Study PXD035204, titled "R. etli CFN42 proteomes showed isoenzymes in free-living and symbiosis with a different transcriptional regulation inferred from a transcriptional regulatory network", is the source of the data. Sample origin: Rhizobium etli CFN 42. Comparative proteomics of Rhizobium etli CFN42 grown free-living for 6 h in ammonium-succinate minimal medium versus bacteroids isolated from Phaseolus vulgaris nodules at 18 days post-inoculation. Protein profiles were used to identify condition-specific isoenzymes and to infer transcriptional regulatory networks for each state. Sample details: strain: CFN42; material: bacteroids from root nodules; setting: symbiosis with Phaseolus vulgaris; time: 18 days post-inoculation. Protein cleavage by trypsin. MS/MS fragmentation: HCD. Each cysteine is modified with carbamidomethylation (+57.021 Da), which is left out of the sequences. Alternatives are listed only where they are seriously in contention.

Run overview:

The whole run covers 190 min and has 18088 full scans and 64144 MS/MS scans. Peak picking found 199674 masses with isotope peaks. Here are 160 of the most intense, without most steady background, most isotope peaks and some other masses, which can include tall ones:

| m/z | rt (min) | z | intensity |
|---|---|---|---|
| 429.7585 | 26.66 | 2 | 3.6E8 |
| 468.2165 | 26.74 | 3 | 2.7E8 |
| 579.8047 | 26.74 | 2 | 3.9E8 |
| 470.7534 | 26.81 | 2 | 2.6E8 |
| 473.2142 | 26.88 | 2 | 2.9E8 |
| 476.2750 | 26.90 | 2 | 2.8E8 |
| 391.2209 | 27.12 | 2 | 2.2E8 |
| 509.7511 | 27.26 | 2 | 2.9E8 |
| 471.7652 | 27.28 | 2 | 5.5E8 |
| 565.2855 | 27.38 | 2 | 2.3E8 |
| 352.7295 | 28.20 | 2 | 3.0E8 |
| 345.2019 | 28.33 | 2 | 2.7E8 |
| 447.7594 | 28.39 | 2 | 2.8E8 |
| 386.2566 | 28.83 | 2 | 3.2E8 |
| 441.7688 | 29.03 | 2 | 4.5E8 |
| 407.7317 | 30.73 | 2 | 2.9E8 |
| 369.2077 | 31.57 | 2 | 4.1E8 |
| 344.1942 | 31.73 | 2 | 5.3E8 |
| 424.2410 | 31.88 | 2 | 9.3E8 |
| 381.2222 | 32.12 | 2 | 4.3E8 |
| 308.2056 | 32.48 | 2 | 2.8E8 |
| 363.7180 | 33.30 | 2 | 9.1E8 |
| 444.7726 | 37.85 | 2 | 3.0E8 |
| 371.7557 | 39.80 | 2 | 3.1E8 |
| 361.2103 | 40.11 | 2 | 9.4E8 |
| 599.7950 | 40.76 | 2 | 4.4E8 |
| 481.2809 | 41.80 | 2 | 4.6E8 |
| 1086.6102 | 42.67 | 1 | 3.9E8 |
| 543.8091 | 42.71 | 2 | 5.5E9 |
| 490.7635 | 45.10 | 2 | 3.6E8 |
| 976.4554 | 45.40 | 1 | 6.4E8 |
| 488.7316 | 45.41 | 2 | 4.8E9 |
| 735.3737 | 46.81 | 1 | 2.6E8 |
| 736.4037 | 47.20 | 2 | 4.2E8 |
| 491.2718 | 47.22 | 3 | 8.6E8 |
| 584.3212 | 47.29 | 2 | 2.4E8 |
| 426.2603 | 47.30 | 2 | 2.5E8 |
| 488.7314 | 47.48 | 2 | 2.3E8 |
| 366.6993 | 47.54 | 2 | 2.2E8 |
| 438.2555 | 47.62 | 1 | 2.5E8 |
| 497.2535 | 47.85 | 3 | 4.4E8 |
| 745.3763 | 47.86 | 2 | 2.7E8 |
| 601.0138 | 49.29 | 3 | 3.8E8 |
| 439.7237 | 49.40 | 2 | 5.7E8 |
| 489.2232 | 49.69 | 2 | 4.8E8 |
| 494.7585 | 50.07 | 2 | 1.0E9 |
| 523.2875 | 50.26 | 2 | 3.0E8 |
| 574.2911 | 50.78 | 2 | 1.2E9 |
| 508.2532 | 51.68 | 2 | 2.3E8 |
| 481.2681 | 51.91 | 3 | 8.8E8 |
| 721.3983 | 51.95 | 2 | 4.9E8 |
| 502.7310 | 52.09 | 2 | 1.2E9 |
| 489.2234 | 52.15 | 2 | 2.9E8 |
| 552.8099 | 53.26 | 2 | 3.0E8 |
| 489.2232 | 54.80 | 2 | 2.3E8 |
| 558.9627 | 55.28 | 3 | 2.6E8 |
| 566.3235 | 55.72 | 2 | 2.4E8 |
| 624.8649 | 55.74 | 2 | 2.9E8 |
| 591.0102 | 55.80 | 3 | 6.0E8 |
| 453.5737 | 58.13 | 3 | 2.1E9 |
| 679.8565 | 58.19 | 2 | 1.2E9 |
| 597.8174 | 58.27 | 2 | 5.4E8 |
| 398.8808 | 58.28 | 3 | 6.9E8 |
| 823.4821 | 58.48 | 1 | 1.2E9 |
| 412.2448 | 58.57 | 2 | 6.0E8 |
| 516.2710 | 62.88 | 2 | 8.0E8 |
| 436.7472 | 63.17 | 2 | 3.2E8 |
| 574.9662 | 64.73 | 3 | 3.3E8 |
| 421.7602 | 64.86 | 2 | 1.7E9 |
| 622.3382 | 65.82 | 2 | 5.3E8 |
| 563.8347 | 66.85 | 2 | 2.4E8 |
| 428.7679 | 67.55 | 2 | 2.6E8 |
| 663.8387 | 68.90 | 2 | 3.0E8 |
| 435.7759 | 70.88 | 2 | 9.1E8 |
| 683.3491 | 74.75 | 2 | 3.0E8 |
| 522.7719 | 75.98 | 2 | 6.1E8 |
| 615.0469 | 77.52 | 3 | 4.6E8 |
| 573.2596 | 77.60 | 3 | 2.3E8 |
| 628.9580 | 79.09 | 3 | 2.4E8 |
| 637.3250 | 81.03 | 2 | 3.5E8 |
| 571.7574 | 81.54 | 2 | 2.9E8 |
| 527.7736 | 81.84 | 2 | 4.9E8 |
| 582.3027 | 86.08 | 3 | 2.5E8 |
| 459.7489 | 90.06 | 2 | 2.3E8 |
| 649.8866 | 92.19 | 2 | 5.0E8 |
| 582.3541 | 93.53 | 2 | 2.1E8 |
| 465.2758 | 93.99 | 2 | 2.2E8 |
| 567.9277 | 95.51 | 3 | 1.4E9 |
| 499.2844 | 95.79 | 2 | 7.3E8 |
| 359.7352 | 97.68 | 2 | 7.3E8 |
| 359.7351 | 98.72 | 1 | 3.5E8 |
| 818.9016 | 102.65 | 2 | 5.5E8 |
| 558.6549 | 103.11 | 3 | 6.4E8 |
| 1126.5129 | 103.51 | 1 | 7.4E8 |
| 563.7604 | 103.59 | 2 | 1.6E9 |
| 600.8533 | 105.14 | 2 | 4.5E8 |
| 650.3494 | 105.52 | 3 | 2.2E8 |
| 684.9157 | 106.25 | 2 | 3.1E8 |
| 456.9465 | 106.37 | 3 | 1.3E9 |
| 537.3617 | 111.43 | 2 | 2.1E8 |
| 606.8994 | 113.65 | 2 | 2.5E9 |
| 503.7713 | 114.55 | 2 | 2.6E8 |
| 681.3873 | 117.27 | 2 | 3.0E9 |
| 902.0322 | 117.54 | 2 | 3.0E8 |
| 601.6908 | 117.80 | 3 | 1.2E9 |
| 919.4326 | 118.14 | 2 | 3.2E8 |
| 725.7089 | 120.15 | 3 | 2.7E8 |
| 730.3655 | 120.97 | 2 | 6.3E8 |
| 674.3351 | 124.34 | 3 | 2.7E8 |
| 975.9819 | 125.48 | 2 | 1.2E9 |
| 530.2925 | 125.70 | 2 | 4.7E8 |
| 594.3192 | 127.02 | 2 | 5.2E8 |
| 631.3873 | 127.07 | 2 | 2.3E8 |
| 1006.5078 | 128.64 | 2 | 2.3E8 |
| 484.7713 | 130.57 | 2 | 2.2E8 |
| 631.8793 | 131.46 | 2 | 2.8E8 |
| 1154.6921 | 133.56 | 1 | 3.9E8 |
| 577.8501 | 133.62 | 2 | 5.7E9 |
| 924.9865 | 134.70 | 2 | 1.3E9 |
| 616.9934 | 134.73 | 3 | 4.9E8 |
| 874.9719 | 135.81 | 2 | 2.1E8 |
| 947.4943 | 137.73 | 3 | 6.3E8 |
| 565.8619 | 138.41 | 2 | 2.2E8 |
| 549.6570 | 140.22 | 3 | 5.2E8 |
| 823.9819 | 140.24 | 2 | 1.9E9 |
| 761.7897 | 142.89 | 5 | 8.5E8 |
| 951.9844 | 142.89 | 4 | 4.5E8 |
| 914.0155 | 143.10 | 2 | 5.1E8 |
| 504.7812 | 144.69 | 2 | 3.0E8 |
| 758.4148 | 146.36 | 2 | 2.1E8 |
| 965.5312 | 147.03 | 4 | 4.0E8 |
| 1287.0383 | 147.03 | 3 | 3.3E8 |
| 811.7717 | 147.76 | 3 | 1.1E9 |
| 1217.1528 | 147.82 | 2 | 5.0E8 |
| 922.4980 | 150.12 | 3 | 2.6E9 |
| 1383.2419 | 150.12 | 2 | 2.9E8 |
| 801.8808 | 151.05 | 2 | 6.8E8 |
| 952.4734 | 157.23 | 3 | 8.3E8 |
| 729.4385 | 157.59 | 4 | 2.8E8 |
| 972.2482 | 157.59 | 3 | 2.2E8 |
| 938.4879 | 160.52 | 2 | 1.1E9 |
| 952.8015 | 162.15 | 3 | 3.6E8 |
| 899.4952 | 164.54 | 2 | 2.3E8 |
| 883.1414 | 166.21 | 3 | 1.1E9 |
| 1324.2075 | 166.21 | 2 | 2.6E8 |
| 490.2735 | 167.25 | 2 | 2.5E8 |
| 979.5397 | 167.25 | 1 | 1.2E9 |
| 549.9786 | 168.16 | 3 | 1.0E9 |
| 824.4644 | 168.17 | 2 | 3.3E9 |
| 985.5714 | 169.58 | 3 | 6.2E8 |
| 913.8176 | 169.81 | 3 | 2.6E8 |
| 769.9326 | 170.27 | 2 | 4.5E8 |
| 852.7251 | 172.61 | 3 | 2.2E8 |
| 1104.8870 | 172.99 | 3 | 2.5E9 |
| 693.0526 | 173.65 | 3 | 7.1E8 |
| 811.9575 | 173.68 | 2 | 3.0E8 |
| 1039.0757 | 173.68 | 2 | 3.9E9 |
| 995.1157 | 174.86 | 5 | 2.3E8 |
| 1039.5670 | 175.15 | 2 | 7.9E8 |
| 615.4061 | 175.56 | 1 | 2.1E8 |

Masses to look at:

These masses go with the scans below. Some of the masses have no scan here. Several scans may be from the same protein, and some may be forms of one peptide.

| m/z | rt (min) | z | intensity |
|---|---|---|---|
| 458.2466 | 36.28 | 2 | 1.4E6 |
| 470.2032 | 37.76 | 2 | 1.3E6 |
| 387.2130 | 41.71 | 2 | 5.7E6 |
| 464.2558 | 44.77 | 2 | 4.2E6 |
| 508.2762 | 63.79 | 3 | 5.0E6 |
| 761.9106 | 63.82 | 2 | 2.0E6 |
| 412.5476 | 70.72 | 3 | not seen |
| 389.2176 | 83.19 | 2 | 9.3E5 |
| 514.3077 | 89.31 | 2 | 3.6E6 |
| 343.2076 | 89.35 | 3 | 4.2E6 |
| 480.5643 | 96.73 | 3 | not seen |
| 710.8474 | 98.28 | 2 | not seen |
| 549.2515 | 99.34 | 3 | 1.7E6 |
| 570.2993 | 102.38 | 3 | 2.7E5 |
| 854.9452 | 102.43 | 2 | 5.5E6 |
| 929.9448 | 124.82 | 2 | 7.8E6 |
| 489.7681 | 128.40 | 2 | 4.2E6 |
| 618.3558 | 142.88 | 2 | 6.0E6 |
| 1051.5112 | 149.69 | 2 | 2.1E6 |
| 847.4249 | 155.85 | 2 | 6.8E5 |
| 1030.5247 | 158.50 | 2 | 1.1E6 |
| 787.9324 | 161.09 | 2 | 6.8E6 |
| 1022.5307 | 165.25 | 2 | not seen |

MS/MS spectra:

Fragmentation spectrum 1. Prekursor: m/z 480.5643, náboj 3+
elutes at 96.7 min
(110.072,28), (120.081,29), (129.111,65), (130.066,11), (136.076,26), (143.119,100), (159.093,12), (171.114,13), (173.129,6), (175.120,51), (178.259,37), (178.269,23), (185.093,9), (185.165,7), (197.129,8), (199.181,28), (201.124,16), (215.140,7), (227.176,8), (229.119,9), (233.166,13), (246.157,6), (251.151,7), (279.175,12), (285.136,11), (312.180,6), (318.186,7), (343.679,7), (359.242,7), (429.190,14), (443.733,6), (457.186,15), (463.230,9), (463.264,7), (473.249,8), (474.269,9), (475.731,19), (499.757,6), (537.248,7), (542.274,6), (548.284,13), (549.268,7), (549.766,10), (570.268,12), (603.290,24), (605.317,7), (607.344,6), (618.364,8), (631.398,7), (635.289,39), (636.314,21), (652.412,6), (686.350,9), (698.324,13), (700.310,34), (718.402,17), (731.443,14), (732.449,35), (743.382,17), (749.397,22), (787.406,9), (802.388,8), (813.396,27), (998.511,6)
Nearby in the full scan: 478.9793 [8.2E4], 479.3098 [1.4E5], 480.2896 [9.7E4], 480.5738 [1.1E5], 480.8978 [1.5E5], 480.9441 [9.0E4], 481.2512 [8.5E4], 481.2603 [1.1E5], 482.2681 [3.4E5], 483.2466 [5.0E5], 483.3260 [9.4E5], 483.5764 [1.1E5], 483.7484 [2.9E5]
Peptide: GIGDFHLYTM[Oxidation]NR
P(correct): 99%
Lower-ranked matches: nothing close
Protein: Methylenetetrahydrofolate reductase (metF, Q2K697)
Marked peaks: 110.072: imm(H) | 120.081: imm(F) | 136.076: imm(Y) | 143.119: a2 | 171.114: b2 | 175.120: y1 | 443.733: y7-CH4SO 2+ | 457.186: internal-GDFH | 473.249: y4-CH4SO | 475.731: y7 2+ | 537.248: y4 | 549.268: y8 2+ | 603.290: y10-CH4SO 2+ | 635.289: y10 2+ | 636.314: y5-CH4SO | 700.310: y5 | 749.397: y6-CH4SO | 813.396: y6

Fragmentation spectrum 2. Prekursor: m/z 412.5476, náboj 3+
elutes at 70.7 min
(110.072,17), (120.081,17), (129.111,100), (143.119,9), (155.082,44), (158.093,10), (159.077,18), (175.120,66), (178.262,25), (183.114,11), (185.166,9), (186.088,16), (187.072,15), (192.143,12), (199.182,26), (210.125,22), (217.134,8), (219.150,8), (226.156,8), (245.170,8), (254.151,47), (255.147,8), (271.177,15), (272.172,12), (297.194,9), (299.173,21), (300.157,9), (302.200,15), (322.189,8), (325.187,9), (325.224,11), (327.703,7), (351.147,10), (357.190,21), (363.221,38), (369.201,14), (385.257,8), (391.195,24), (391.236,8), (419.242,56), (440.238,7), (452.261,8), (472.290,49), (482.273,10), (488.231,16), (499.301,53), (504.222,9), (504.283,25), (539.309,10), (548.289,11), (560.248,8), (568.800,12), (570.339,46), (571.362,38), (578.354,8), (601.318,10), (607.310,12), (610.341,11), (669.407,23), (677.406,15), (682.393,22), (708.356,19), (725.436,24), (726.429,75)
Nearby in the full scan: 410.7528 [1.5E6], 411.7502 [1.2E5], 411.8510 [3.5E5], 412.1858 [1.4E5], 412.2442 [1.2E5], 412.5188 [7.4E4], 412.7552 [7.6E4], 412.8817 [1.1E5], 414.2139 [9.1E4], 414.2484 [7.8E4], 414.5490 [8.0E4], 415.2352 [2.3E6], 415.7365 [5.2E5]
Peptide: RAEM[Oxidation]LAELMR
P(correct): 95%
Lower-ranked matches: nothing close
Protein: UDP-N-acetylmuramate--L-alanine ligase (murC, Q2K6C2)
Marked peaks: 129.111: a1 | 158.093: y1-NH3 | 175.120: y1 | 210.125: y3 2+ | 300.157: b5-H2O 2+ | 357.190: b3 | 419.242: y3 | 504.222: b4 | 548.289: y4 | 601.318: y5-H2O

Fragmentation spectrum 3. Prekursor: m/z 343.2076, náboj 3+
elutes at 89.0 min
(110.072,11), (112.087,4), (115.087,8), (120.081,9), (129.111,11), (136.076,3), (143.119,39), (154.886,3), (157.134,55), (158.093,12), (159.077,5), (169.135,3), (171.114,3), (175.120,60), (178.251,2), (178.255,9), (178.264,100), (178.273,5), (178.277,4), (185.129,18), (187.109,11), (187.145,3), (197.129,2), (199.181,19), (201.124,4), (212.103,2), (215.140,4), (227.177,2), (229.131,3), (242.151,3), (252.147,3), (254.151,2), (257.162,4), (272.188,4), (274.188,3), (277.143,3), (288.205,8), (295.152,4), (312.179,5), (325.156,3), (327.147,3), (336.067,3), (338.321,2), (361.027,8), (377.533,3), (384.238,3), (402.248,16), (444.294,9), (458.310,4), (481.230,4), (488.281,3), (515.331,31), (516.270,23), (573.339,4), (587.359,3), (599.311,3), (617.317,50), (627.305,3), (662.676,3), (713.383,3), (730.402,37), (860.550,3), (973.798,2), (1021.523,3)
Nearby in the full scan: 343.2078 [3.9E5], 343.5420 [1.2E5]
Peptide: IAILTGFHR
P(correct): 95%
Lower-ranked matches: nothing close
Protein: Aminoglycoside phosphotransferase protein (Antibiotic resistance protein) (RHE_CH01306, Q2KAM5)
Marked peaks: 110.072: imm(H) | 112.087: imm(R-NH3) | 120.081: imm(F) | 157.134: a2 | 158.093: y1-NH3 | 159.077: internal-TG | 175.120: y1 | 185.129: b2 | 187.145: internal-LT-CO | 197.129: internal-LT-H2O | 199.181: internal-IL-CO | 215.140: internal-LT | 227.177: internal-IL | 295.152: y2-NH3 | 312.179: y2 | 516.270: y4 | 599.311: y5-H2O | 617.317: y5 | 730.402: y6

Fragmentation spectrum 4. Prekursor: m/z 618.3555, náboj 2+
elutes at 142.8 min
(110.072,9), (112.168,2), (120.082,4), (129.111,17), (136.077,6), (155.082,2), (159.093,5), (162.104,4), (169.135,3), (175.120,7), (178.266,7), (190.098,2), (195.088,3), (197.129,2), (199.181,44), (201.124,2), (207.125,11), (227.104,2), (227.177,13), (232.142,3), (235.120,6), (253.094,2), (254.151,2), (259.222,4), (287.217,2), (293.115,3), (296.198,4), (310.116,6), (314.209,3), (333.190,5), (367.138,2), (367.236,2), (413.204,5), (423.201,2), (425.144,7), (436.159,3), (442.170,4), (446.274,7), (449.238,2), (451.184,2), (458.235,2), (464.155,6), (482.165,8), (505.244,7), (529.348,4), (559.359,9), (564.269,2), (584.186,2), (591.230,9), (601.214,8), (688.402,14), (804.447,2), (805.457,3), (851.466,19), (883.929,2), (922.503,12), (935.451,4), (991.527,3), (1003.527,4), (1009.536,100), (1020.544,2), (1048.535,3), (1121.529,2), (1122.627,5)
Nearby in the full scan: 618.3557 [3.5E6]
Peptide: IISAYEILTGR
P(correct): 99%
Lower-ranked matches: nothing close
Protein: Aminoglycoside phosphotransferase protein (Antibiotic resistance protein) (RHE_CH01306, Q2KAM5)
Marked peaks: 136.077: imm(Y) | 175.120: y1 | 199.181: a2 | 201.124: internal-IS | 227.177: b2 | 232.142: y2 | 293.115: internal-YE | 296.198: b3-H2O | 314.209: b3 | 333.190: y3 | 367.236: b4-H2O | 446.274: y4 | 451.184: internal-SAYE | 559.359: y5 | 688.402: y6 | 851.466: y7 | 922.503: y8 | 991.527: y9-H2O | 1009.536: y9 | 1122.627: y10

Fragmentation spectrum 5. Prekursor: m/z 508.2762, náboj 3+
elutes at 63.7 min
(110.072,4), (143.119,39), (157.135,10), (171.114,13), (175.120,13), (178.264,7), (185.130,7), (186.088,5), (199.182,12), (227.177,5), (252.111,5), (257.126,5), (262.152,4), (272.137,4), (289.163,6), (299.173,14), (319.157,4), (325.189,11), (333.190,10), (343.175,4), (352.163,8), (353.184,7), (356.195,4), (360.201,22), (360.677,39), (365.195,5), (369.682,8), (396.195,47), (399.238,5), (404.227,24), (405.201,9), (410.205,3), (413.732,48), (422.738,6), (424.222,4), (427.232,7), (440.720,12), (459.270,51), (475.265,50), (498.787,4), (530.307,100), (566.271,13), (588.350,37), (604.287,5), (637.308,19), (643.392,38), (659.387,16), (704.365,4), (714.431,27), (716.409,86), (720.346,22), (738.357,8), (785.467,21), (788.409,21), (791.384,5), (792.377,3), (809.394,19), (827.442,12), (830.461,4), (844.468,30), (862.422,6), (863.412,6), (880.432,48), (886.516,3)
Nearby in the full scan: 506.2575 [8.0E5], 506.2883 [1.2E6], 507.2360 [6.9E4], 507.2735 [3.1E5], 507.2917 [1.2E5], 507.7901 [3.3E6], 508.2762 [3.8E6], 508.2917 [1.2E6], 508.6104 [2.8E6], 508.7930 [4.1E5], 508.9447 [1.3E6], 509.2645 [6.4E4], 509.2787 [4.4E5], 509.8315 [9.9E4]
Peptide: HNISNATAAIAVANR
P(correct): 99%
Lower-ranked matches: nothing close
Protein: UDP-N-acetylmuramate--L-alanine ligase (murC, Q2K6C2)
Marked peaks: 110.072: imm(H) | 143.119: internal-AV-CO | 157.135: internal-AI-CO | 171.114: internal-AV | 175.120: y1 | 185.130: internal-AI | 186.088: internal-NA | 252.111: b2 | 272.137: y2-NH3 | 289.163: y2 | 319.157: b6 2+ | 343.175: y3-NH3 | 356.195: internal-AVAN | 360.201: y3 | 360.677: b7-H2O 2+ | 365.195: b3 | 369.682: b7 2+ | 396.195: b8-H2O 2+ | 405.201: b8 2+ | 440.720: b9 2+ | 459.270: y4 | 530.307: y5 | 566.271: b5 | 637.308: b6 | 643.392: y6 | 714.431: y7 | 720.346: b7-H2O | 738.357: b7 | 785.467: y8 | 791.384: b8-H2O | 809.394: b8 | 862.422: b9-H2O | 863.412: b9-NH3 | 880.432: b9 | 886.516: y9

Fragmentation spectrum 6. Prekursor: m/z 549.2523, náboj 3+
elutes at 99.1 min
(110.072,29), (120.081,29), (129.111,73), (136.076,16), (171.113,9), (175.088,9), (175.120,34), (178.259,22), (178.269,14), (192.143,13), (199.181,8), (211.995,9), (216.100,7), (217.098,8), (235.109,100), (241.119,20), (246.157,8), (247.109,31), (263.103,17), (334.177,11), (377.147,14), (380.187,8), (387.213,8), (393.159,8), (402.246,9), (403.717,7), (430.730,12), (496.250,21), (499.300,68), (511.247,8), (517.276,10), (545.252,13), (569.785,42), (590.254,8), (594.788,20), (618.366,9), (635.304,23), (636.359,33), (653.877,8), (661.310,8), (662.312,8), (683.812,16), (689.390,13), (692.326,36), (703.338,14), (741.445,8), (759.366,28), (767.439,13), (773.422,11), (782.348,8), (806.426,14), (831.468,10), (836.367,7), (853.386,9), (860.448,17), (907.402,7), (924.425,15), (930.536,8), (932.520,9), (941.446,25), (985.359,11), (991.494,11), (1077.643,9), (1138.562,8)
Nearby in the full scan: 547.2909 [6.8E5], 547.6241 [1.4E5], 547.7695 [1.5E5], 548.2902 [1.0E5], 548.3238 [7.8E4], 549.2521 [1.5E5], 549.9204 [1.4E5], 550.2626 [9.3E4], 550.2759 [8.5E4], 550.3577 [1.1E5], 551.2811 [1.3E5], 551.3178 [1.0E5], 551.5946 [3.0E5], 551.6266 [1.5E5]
Peptide: DFNMFMSHHPNLR
P(correct): 99%
Lower-ranked matches: nothing close
Protein: Probable cation transporter protein (RHE_CH03780, Q2K3Q8)
Marked peaks: 110.072: imm(H) | 120.081: imm(F) | 175.120: y1 | 235.109: a2 | 263.103: b2 | 377.147: b3 | 387.213: y6 2+ | 393.159: internal-FNM | 402.246: y3 | 430.730: y7 2+ | 496.250: y8 2+ | 499.300: y4 | 569.785: y9 2+ | 635.304: y10 2+ | 636.359: y5 | 683.812: y11-NH3 2+ | 692.326: y11 2+ | 773.422: y6 | 860.448: y7 | 991.494: y8 | 1138.562: y9

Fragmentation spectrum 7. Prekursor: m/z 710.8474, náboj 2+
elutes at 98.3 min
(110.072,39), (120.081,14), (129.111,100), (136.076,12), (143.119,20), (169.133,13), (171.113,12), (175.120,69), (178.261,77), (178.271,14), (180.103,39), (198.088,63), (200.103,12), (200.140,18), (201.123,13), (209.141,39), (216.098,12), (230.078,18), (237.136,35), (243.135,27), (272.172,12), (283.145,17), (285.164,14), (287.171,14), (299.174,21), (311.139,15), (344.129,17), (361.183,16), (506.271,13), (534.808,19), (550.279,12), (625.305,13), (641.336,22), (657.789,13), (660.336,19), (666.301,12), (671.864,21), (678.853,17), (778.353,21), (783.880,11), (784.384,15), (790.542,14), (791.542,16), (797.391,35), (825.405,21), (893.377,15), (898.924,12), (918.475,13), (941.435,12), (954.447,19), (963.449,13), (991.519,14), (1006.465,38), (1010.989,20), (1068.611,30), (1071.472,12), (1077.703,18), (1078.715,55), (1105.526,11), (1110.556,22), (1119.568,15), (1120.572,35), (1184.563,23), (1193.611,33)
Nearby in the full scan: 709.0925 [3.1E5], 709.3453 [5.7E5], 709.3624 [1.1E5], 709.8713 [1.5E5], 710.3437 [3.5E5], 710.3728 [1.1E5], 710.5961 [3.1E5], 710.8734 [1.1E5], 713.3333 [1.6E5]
Peptide: FYAELHALDADR
P(correct): 50%
Lower-ranked matches: nothing close
Protein: Aminoglycoside phosphotransferase protein (Antibiotic resistance protein) (RHE_CH01306, Q2KAM5), if the peptide is right
Marked peaks: 110.072: imm(H) | 120.081: imm(F) | 136.076: imm(Y) | 175.120: y1 | 283.145: a2 | 311.139: b2 | 361.183: y3 | 660.336: y6 | 797.391: y7 | 1110.556: y10

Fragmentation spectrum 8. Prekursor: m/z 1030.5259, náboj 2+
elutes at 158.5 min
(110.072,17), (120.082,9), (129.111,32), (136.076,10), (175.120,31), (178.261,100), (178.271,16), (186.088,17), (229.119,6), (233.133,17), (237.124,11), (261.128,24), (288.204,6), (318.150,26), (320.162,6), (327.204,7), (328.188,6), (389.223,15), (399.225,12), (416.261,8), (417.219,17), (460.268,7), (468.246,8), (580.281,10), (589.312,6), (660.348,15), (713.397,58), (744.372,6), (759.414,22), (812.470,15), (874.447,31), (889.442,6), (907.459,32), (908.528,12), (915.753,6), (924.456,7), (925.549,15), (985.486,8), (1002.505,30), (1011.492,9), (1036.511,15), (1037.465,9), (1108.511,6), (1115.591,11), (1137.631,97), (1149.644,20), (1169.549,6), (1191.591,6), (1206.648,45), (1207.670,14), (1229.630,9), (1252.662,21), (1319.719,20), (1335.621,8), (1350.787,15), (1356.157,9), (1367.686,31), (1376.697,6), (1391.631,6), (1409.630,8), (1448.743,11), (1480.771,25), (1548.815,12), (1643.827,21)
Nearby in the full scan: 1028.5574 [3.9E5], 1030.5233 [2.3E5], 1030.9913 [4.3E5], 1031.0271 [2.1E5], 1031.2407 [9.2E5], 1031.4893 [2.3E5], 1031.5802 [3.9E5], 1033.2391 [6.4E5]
Peptide: M[Oxidation]IGVYLDDPDIVPAEQLR
P(correct): 99%
Lower-ranked matches: nothing close
Protein: Probable transcriptional regulator protein, AraC family (RHE_CH02321, Q2K7T5)
Marked peaks: 136.076: imm(Y) | 175.120: y1 | 233.133: a2 | 261.128: b2 | 288.204: y2 | 318.150: b3 | 320.162: internal-GVY | 328.188: internal-DIV | 389.223: a4 | 416.261: y3 | 417.219: b4 | 580.281: b5 | 713.397: y6 | 812.470: y7 | 908.528: y8-NH3 | 925.549: y8 | 1137.631: y10 | 1252.662: y11 | 1367.686: y12 | 1480.771: y13 | 1643.827: y14

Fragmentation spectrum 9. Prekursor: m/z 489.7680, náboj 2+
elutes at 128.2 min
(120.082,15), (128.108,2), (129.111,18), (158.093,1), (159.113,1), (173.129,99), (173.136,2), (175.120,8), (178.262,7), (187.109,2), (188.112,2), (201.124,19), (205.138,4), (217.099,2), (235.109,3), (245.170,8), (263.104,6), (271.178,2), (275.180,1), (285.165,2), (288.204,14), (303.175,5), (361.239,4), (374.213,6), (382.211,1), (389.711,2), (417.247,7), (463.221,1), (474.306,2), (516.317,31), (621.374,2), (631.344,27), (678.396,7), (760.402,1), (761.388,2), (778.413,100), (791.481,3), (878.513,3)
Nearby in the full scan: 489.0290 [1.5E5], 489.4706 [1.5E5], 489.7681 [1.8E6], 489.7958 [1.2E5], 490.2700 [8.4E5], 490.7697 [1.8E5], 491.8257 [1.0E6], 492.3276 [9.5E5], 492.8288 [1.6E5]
Peptide: SIFDVEIR
P(correct): 99%
Lower-ranked matches: nothing close
Protein: UDP-N-acetylmuramate--L-alanine ligase (murC, Q2K6C2)
Marked peaks: 120.082: imm(F) | 158.093: y1-NH3 | 173.129: a2 | 175.120: y1 | 201.124: b2 | 235.109: internal-FD-CO | 263.104: internal-FD | 271.178: y2-NH3 | 288.204: y2 | 389.711: y6 2+ | 417.247: y3 | 463.221: b4 | 516.317: y4 | 631.344: y5 | 760.402: y6-H2O | 761.388: y6-NH3 | 778.413: y6

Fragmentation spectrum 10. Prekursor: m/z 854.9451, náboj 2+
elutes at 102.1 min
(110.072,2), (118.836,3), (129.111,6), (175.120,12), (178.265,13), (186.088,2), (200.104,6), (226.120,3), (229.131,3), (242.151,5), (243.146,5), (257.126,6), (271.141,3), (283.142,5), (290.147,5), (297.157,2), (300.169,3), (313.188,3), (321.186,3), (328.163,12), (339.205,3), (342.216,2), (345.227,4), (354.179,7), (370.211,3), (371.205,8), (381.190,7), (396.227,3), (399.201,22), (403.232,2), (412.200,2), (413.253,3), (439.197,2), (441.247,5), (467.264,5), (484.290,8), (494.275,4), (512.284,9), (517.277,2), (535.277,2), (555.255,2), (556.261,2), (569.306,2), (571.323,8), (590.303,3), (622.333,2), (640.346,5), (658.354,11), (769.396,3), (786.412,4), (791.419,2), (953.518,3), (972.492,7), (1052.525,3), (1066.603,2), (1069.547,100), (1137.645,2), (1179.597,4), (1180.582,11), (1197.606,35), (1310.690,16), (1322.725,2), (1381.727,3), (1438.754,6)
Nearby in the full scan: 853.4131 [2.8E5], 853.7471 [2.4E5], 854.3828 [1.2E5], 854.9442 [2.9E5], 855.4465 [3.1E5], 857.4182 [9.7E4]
Peptide: AAGAGAIQPWQSPEAVR
P(correct): 99%
Lower-ranked matches: nothing close
Protein: Aminoglycoside phosphotransferase protein (Antibiotic resistance protein) (RHE_CH01306, Q2KAM5)
Marked peaks: 175.120: y1 | 186.088: internal-GAG | 200.104: b3 | 226.120: internal-QP | 242.151: internal-IQ | 243.146: a4 | 257.126: internal-AGAG | 271.141: b4 | 300.169: a5 | 313.188: internal-AIQ | 328.163: b5 | 339.205: internal-IQP | 345.227: y3 | 370.211: internal-GAIQ | 371.205: a6 | 381.190: b6-H2O | 399.201: b6 | 412.200: internal-QPW | 484.290: a7 | 494.275: b7-H2O | 512.284: b7 | 535.277: y9 2+ | 571.323: y5 | 590.303: y10-H2O 2+ | 622.333: b8-H2O | 640.346: b8 | 658.354: y6 | 786.412: y7 | 972.492: y8 | 1052.525: y9-NH3 | 1069.547: y9 | 1179.597: y10-H2O | 1180.582: y10-NH3 | 1197.606: y10 | 1310.690: y11 | 1381.727: y12 | 1438.754: y13

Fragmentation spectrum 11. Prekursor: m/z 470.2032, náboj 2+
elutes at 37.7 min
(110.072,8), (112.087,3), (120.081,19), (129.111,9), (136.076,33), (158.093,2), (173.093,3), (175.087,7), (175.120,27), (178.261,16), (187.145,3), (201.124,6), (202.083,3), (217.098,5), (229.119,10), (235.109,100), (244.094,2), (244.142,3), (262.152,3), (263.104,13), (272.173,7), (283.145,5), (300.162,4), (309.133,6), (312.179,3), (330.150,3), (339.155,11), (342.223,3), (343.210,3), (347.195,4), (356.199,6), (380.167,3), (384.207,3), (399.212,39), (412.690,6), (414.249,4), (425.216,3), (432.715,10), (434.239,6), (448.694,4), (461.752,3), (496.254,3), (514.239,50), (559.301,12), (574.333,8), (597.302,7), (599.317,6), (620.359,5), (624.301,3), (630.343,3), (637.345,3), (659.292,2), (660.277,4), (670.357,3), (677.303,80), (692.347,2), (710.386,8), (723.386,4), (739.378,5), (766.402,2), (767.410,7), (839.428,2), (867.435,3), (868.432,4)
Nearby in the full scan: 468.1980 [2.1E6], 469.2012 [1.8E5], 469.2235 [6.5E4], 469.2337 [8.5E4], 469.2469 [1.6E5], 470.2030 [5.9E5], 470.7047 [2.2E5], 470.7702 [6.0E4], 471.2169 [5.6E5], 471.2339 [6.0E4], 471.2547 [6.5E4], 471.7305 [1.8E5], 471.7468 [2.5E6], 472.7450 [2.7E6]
Peptide: DFYDSHR
P(correct): 99%
Lower-ranked matches: nothing close
Protein: Probable glycosyltransferase protein (RHE_CH03196, Q2K5C5)
Marked peaks: 110.072: imm(H) | 112.087: imm(R-NH3) | 120.081: imm(F) | 136.076: imm(Y) | 158.093: y1-NH3 | 175.120: y1 | 235.109: a2 | 263.104: b2 | 312.179: y2 | 330.150: y5-H2O 2+ | 339.155: y5 2+ | 399.212: y3 | 412.690: y6 2+ | 514.239: y4 | 659.292: y5-H2O | 660.277: y5-NH3 | 677.303: y5

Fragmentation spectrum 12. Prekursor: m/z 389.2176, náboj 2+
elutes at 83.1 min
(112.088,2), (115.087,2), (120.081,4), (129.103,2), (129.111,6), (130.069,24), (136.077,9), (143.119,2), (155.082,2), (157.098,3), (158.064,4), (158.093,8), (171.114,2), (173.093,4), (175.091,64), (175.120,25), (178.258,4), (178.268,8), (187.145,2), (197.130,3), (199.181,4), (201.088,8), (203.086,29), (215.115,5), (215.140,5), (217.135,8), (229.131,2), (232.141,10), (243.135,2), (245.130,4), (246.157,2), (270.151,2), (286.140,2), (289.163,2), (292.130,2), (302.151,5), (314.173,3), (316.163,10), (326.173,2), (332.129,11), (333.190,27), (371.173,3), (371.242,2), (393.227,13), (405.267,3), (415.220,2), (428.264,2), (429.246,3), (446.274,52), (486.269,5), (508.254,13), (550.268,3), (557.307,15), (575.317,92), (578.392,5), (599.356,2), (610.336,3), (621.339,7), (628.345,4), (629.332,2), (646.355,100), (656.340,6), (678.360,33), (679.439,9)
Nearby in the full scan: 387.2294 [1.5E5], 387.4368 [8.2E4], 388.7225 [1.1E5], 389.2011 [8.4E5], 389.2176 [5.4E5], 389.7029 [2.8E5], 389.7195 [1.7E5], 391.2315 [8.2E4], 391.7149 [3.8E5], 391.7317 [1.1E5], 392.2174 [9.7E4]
Peptide: VGLDFAR
P(correct): 99%
Lower-ranked matches: nothing close
Protein: Probable glycosyltransferase protein (RHE_CH03196, Q2K5C5)
Marked peaks: 112.088: imm(R-NH3) | 120.081: imm(F) | 129.103: a2 | 157.098: b2 | 158.093: y1-NH3 | 175.120: y1 | 229.131: y2-NH3 | 246.157: y2 | 393.227: y3 | 508.254: y4 | 621.339: y5 | 678.360: y6

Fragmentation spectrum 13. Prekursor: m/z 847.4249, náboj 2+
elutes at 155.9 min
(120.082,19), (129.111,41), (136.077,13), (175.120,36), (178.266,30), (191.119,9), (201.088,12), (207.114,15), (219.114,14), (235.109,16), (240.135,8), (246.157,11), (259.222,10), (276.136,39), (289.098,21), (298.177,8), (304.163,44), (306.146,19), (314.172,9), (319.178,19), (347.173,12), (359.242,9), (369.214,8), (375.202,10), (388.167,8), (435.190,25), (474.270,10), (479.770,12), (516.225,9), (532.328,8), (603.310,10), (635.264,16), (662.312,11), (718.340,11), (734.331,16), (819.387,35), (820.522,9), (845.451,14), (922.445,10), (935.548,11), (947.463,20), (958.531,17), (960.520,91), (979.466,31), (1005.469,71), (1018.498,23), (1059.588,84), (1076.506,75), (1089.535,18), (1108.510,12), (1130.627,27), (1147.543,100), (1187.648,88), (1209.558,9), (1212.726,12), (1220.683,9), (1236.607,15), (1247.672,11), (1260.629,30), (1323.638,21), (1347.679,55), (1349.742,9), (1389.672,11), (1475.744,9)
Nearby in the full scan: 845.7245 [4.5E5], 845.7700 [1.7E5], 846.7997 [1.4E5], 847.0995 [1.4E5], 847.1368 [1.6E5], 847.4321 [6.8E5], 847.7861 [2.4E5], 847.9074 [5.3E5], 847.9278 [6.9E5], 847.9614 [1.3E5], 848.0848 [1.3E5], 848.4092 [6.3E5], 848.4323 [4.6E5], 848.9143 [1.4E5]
Peptide: FAGACGAVIPAFLDER
P(correct): 99%
Lower-ranked matches: nothing close
Protein: Methylenetetrahydrofolate reductase (metF, Q2K697)
Marked peaks: 120.082: imm(F) | 175.120: y1 | 191.119: a2 | 219.114: b2 | 276.136: b3 | 289.098: internal-GAC | 304.163: y2 | 319.178: a4 | 347.173: b4 | 388.167: internal-CGAV | 635.264: b7 | 662.312: y5-NH3 | 734.331: b8 | 960.520: y8 | 1059.588: y9 | 1130.627: y10 | 1187.648: y11 | 1347.679: y12 | 1475.744: y14
Probably co-isolated: SFAEIAAWTDEDIAR (2+), giving 235.109: b2 | 246.157: y2 | 306.146: b3 | 359.242: y3 | 435.190: b4 | 474.270: y4 | 603.310: y5 | 718.340: y6 | 819.387: y7 | 1005.469: y8 | 1076.506: y9 | 1147.543: y10 | 1260.629: y11 | 1389.672: y12

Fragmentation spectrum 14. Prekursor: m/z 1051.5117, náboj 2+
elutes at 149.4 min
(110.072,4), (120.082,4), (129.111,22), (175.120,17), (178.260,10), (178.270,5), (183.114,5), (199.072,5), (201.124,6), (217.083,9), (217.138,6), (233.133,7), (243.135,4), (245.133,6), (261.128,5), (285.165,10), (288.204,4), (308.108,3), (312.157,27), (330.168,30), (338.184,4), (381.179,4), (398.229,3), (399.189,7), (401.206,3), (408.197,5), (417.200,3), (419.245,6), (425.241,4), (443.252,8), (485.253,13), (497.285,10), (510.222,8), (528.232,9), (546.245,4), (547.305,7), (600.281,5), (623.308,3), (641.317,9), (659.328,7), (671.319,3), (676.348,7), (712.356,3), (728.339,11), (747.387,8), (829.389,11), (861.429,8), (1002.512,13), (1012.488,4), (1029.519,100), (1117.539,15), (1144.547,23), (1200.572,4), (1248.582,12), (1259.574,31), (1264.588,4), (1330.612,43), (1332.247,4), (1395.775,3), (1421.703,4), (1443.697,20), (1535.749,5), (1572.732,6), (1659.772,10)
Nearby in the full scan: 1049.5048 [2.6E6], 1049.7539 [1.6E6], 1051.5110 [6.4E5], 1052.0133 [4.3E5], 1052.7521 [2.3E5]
Peptide: LSELSELADDPANAEQMIR
P(correct): 99%
Lower-ranked matches: nothing close
Protein: Aminoglycoside phosphotransferase protein (Antibiotic resistance protein) (RHE_CH01306, Q2KAM5)
Marked peaks: 175.120: y1 | 183.114: b2-H2O | 199.072: internal-SE-H2O | 201.124: b2 | 217.083: internal-SE | 217.138: internal-MI-CO | 243.135: internal-EL | 245.133: internal-MI | 288.204: y2 | 312.157: b3-H2O | 330.168: b3 | 401.206: internal-SELA | 417.200: internal-SELS | 419.245: y3 | 425.241: b4-H2O | 443.252: b4 | 547.305: y4 | 641.317: b6-H2O | 659.328: b6 | 676.348: y5 | 747.387: y6 | 861.429: y7 | 1012.488: y9-NH3 | 1029.519: y9 | 1144.547: y10 | 1259.574: y11 | 1330.612: y12 | 1443.697: y13 | 1572.732: y14 | 1659.772: y15

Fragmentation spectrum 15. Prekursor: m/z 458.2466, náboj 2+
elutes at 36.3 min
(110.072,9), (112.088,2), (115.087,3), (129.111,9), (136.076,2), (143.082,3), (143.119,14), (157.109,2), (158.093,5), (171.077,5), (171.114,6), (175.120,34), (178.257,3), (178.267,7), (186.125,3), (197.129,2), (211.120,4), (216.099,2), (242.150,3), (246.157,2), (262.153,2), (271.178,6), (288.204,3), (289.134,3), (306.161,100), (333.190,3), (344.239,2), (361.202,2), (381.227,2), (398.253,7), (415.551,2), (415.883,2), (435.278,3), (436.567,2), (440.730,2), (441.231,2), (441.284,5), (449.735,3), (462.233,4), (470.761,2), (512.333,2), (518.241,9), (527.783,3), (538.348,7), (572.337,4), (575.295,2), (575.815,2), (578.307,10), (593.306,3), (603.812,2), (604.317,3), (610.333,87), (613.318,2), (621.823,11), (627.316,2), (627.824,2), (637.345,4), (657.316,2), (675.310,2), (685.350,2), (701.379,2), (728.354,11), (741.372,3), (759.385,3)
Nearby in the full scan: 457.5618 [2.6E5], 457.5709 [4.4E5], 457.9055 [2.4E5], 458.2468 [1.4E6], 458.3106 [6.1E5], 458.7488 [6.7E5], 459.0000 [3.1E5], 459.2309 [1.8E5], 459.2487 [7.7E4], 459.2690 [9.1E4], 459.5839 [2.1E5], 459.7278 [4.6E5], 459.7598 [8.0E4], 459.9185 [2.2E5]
Peptide: GLARPDMR
P(correct): 98%
Lower-ranked matches: nothing close
Protein: Probable transcriptional regulator protein, AraC family (RHE_CH02321, Q2K7T5)
Marked peaks: 112.088: imm(R-NH3) | 143.119: a2 | 157.109: y1-H2O | 158.093: y1-NH3 | 171.114: b2 | 175.120: y1 | 242.150: b3 | 289.134: y2-NH3 | 306.161: y2 | 381.227: b4-NH3 | 398.253: b4 | 449.735: parent-NH3 2+ | 518.241: y4 | 593.306: b6-NH3 | 610.333: b6 | 657.316: y5-NH3 | 728.354: y6-NH3 | 741.372: b7

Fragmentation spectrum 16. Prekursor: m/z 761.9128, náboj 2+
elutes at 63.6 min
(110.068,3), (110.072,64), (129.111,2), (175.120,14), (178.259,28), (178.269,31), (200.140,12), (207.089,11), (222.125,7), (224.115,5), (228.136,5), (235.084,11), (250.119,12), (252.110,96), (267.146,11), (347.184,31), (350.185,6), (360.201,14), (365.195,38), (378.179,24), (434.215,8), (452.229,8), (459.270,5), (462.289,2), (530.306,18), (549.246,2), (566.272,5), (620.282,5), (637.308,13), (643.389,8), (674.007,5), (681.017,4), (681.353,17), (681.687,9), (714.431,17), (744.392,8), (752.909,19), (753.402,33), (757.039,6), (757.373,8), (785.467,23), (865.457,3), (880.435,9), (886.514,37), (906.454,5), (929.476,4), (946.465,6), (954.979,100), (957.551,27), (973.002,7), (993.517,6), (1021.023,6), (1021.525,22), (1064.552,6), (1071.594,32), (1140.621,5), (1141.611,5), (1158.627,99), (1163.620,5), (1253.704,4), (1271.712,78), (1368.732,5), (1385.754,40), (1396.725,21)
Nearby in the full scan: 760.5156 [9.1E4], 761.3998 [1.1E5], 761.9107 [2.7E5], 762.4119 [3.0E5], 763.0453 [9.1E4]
The same neutral mass as scan 5, at another charge and at about the same time. Shared peaks include that scan's y1, y3, y4, y5, y6, y7, y8 and y9.
Peptide: HNISNATAAIAVANR
P(correct): 99%
Lower-ranked matches: nothing close
Protein: UDP-N-acetylmuramate--L-alanine ligase (murC, Q2K6C2)
Marked peaks: 110.072: imm(H) | 175.120: y1 | 200.140: internal-NI-CO | 224.115: a2 | 228.136: internal-NI | 235.084: b2-NH3 | 252.110: b2 | 347.184: b3-H2O | 360.201: y3 | 365.195: b3 | 434.215: b4-H2O | 452.229: b4 | 459.270: y4 | 530.306: y5 | 549.246: b5-NH3 | 566.272: b5 | 620.282: b6-NH3 | 637.308: b6 | 643.389: y6 | 714.431: y7 | 752.909: parent-H2O 2+ | 753.402: parent-NH3 2+ | 785.467: y8 | 880.435: b9 | 886.514: y9 | 957.551: y10 | 993.517: b10 | 1064.552: b11 | 1071.594: y11 | 1140.621: y12-H2O | 1141.611: y12-NH3 | 1158.627: y12 | 1163.620: b12 | 1253.704: y13-H2O | 1271.712: y13 | 1368.732: y14-NH3 | 1385.754: y14

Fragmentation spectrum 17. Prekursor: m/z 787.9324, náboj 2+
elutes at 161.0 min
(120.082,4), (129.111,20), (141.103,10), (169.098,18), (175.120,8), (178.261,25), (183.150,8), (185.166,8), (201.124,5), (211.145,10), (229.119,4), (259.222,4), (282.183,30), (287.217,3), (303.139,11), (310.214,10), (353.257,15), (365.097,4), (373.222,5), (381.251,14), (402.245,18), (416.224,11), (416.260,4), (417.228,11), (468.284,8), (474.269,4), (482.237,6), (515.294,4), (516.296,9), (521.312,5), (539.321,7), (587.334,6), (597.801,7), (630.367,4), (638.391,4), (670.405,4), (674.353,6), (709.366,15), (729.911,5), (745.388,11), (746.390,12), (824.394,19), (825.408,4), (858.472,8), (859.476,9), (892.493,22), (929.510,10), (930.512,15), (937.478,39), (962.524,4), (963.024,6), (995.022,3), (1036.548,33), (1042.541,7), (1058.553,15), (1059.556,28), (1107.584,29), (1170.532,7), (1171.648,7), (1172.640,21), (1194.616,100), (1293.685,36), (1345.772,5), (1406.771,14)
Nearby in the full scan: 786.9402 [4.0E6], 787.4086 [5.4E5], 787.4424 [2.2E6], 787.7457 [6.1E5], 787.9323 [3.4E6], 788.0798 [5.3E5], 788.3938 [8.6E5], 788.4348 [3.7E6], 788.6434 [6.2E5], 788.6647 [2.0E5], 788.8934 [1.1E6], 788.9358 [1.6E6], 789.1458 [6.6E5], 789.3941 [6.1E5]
Peptide: APLVSAVLDNLGYSR
P(correct): 99%
Lower-ranked matches: nothing close
Protein: Methylenetetrahydrofolate reductase (metF, Q2K697)
Marked peaks: 141.103: a2 | 169.098: b2 | 175.120: y1 | 183.150: internal-PL-CO | 201.124: internal-LD-CO | 211.145: internal-PL | 229.119: internal-LD | 282.183: b3 | 310.214: internal-PLV | 353.257: a4 | 381.251: b4 | 468.284: b5 | 482.237: y4 | 521.312: b6-H2O | 539.321: b6 | 638.391: b7 | 709.366: y6 | 824.394: y7 | 937.478: y8 | 1036.548: y9 | 1107.584: y10 | 1194.616: y11 | 1293.685: y12 | 1406.771: y13

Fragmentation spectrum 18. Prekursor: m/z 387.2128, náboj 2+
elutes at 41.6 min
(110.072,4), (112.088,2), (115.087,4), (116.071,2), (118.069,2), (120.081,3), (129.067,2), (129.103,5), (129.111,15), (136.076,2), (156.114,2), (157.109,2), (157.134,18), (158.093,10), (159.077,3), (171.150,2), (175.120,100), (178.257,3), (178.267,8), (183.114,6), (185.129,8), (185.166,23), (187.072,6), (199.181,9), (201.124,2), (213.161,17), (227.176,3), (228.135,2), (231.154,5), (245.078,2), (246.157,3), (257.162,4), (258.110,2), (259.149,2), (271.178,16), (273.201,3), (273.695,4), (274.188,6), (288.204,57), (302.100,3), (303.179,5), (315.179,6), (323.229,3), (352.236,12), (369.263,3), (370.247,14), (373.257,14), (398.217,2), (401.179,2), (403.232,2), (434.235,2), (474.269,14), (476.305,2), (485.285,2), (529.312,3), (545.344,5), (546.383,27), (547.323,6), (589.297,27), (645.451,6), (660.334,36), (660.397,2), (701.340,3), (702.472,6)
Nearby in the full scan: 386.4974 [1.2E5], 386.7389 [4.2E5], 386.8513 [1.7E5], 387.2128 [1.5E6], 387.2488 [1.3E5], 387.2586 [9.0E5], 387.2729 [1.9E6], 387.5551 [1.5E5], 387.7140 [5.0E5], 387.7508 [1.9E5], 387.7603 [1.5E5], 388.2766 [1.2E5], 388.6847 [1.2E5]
Peptide: IADADLR
P(correct): 90%
Lower-ranked matches: nothing close
Marked peaks: 112.088: imm(R-NH3) | 157.109: y1-H2O | 157.134: a2 | 158.093: y1-NH3 | 159.077: internal-AD-CO | 175.120: y1 | 185.129: b2 | 187.072: internal-AD | 258.110: internal-ADA | 271.178: y2-NH3 | 288.204: y2 | 302.100: internal-DAD | 403.232: y3 | 474.269: y4 | 589.297: y5 | 660.334: y6

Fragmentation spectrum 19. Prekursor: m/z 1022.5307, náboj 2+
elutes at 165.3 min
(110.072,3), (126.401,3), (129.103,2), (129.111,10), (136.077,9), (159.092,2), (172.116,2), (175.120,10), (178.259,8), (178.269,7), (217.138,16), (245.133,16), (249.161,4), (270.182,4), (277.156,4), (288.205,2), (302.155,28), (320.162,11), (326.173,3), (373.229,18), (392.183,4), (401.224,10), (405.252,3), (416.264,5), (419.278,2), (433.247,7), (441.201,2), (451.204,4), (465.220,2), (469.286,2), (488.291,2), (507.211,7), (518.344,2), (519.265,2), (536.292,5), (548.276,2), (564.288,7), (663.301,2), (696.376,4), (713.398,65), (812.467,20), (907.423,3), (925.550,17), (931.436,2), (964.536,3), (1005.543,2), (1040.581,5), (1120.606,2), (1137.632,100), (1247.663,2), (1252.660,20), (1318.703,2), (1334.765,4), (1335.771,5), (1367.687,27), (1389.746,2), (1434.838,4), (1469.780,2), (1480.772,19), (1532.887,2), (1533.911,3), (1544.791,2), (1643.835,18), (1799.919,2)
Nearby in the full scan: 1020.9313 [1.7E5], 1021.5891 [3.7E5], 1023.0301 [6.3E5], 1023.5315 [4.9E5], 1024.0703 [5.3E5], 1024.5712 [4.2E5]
Against scan 8, this peptide measures about 15.99 Da lighter. Shared peaks include scan 8's y6, y7, y8, y10, y11, y12, y13 and y14. Moved by the same mass: that scan's b2 to 245.133, b3 to 302.155, b4 to 401.224, b5 to 564.288.
Peptide: MIGVYLDDPDIVPAEQLR
P(correct): 99%
Lower-ranked matches: nothing close
Protein: Probable transcriptional regulator protein, AraC family (RHE_CH02321, Q2K7T5)
Marked peaks: 136.077: imm(Y) | 175.120: y1 | 217.138: a2 | 245.133: b2 | 249.161: internal-YL-CO | 270.182: internal-IGV | 277.156: internal-YL | 288.205: y2 | 302.155: b3 | 320.162: internal-GVY | 326.173: internal-PDI | 373.229: a4 | 392.183: internal-YLD | 401.224: b4 | 416.264: y3 | 433.247: internal-IGVY | 441.201: internal-LDDP | 507.211: internal-YLDD | 536.292: a5 | 564.288: b5 | 696.376: y6-NH3 | 713.398: y6 | 812.467: y7 | 907.423: b8 | 925.550: y8 | 1040.581: y9 | 1120.606: y10-NH3 | 1137.632: y10 | 1252.660: y11 | 1367.687: y12 | 1480.772: y13 | 1643.835: y14 | 1799.919: y16

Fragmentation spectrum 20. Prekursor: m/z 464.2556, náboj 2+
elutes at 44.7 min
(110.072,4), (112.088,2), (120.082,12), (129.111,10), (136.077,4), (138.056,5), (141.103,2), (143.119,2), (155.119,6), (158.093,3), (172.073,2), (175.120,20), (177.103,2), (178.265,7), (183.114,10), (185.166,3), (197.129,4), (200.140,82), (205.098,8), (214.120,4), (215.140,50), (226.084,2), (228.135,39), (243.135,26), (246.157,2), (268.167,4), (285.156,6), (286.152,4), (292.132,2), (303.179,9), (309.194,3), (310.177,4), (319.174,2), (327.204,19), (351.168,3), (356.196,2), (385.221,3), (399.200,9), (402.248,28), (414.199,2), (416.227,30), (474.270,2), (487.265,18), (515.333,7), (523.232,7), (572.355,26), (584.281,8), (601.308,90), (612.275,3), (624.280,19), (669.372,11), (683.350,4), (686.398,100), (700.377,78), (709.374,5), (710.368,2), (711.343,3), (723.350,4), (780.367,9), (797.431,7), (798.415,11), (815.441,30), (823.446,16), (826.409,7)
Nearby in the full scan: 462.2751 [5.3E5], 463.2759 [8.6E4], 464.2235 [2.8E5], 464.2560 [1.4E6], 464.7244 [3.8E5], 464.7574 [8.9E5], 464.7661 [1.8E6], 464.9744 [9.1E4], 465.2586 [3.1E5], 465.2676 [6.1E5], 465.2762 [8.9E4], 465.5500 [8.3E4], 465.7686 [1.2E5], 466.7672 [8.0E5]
Peptide: NLVNAPSGR
P(correct): 99%
Lower-ranked matches: nothing close
Protein: Probable cation transporter protein (RHE_CH03780, Q2K3Q8)
Marked peaks: 112.088: imm(R-NH3) | 158.093: y1-NH3 | 175.120: y1 | 200.140: a2 | 214.120: internal-VN | 228.135: b2 | 285.156: internal-VNA | 309.194: b3-H2O | 310.177: b3-NH3 | 319.174: y3 | 327.204: b3 | 399.200: y4-NH3 | 416.227: y4 | 487.265: y5 | 584.281: y6-NH3 | 601.308: y6 | 683.350: y7-NH3 | 700.377: y7
Probably co-isolated: LENGIVQR (2+), giving 243.135: b2 | 303.179: y2 | 402.248: y3 | 414.199: b4 | 515.333: y4 | 572.355: y5 | 686.398: y6 | 815.441: y7

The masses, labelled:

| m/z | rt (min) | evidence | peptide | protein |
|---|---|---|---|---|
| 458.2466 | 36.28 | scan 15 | GLARPDMR | Probable transcriptional regulator protein, AraC family (Q2K7T5) |
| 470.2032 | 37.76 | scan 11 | DFYDSHR | Probable glycosyltransferase protein (Q2K5C5) |
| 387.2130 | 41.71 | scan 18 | IADADLR | - |
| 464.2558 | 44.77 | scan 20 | NLVNAPSGR | Probable cation transporter protein (Q2K3Q8) |
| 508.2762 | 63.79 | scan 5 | HNISNATAAIAVANR | murC |
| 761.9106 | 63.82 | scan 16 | HNISNATAAIAVANR | murC |
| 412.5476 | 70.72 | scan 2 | RAEM[Oxidation]LAELMR | murC |
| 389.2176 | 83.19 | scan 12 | VGLDFAR | Probable glycosyltransferase protein (Q2K5C5) |
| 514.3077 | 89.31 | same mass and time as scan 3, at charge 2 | IAILTGFHR | Aminoglycoside phosphotransferase protein (Antibiotic resistance protein) (Q2KAM5) |
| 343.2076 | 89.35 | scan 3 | IAILTGFHR | Aminoglycoside phosphotransferase protein (Antibiotic resistance protein) (Q2KAM5) |
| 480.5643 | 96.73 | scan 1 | GIGDFHLYTM[Oxidation]NR | metF |
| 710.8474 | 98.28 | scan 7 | FYAELHALDADR (uncertain) | Aminoglycoside phosphotransferase protein (Antibiotic resistance protein) (Q2KAM5), if the peptide is right |
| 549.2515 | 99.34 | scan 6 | DFNMFMSHHPNLR | Probable cation transporter protein (Q2K3Q8) |
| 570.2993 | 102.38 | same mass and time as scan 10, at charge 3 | AAGAGAIQPWQSPEAVR | Aminoglycoside phosphotransferase protein (Antibiotic resistance protein) (Q2KAM5) |
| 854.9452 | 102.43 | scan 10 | AAGAGAIQPWQSPEAVR | Aminoglycoside phosphotransferase protein (Antibiotic resistance protein) (Q2KAM5) |
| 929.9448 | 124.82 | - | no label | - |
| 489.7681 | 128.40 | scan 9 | SIFDVEIR | murC |
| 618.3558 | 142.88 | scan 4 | IISAYEILTGR | Aminoglycoside phosphotransferase protein (Antibiotic resistance protein) (Q2KAM5) |
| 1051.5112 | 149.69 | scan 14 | LSELSELADDPANAEQMIR | Aminoglycoside phosphotransferase protein (Antibiotic resistance protein) (Q2KAM5) |
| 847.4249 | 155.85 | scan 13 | FAGACGAVIPAFLDER | metF |
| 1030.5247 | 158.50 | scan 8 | M[Oxidation]IGVYLDDPDIVPAEQLR | Probable transcriptional regulator protein, AraC family (Q2K7T5) |
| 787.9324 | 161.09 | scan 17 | APLVSAVLDNLGYSR | metF |
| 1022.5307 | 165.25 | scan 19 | MIGVYLDDPDIVPAEQLR | Probable transcriptional regulator protein, AraC family (Q2K7T5) |

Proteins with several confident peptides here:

- Scans 1, 13 and 17: 3 peptides of Methylenetetrahydrofolate reductase (metF, Q2K697). These scans cover residues 219-234 and 264-290 of its 300 residues.
- Scans 2, 5, 9 and 16: 3 peptides of UDP-N-acetylmuramate--L-alanine ligase (murC, Q2K6C2). These scans cover residues 96-105, 258-265 and 286-300 of its 471 residues.
- Scans 3, 4, 10 and 14: 4 peptides of Aminoglycoside phosphotransferase protein (Antibiotic resistance protein) (RHE_CH01306, Q2KAM5). These scans cover residues 135-151, 236-246 and 253-280 of its 293 residues. Scan 7 may belong here too.
- Scans 6 and 20: 2 peptides of Probable cation transporter protein (RHE_CH03780, Q2K3Q8). These scans cover residues 140-148 and 542-554 of its 581 residues.
- Scans 8, 15 and 19: 2 peptides of Probable transcriptional regulator protein, AraC family (RHE_CH02321, Q2K7T5). These scans cover residues 140-165 of its 253 residues.
- Scans 11 and 12: 2 peptides of Probable glycosyltransferase protein (RHE_CH03196, Q2K5C5). These scans cover residues 148-154 and 230-236 of its 392 residues.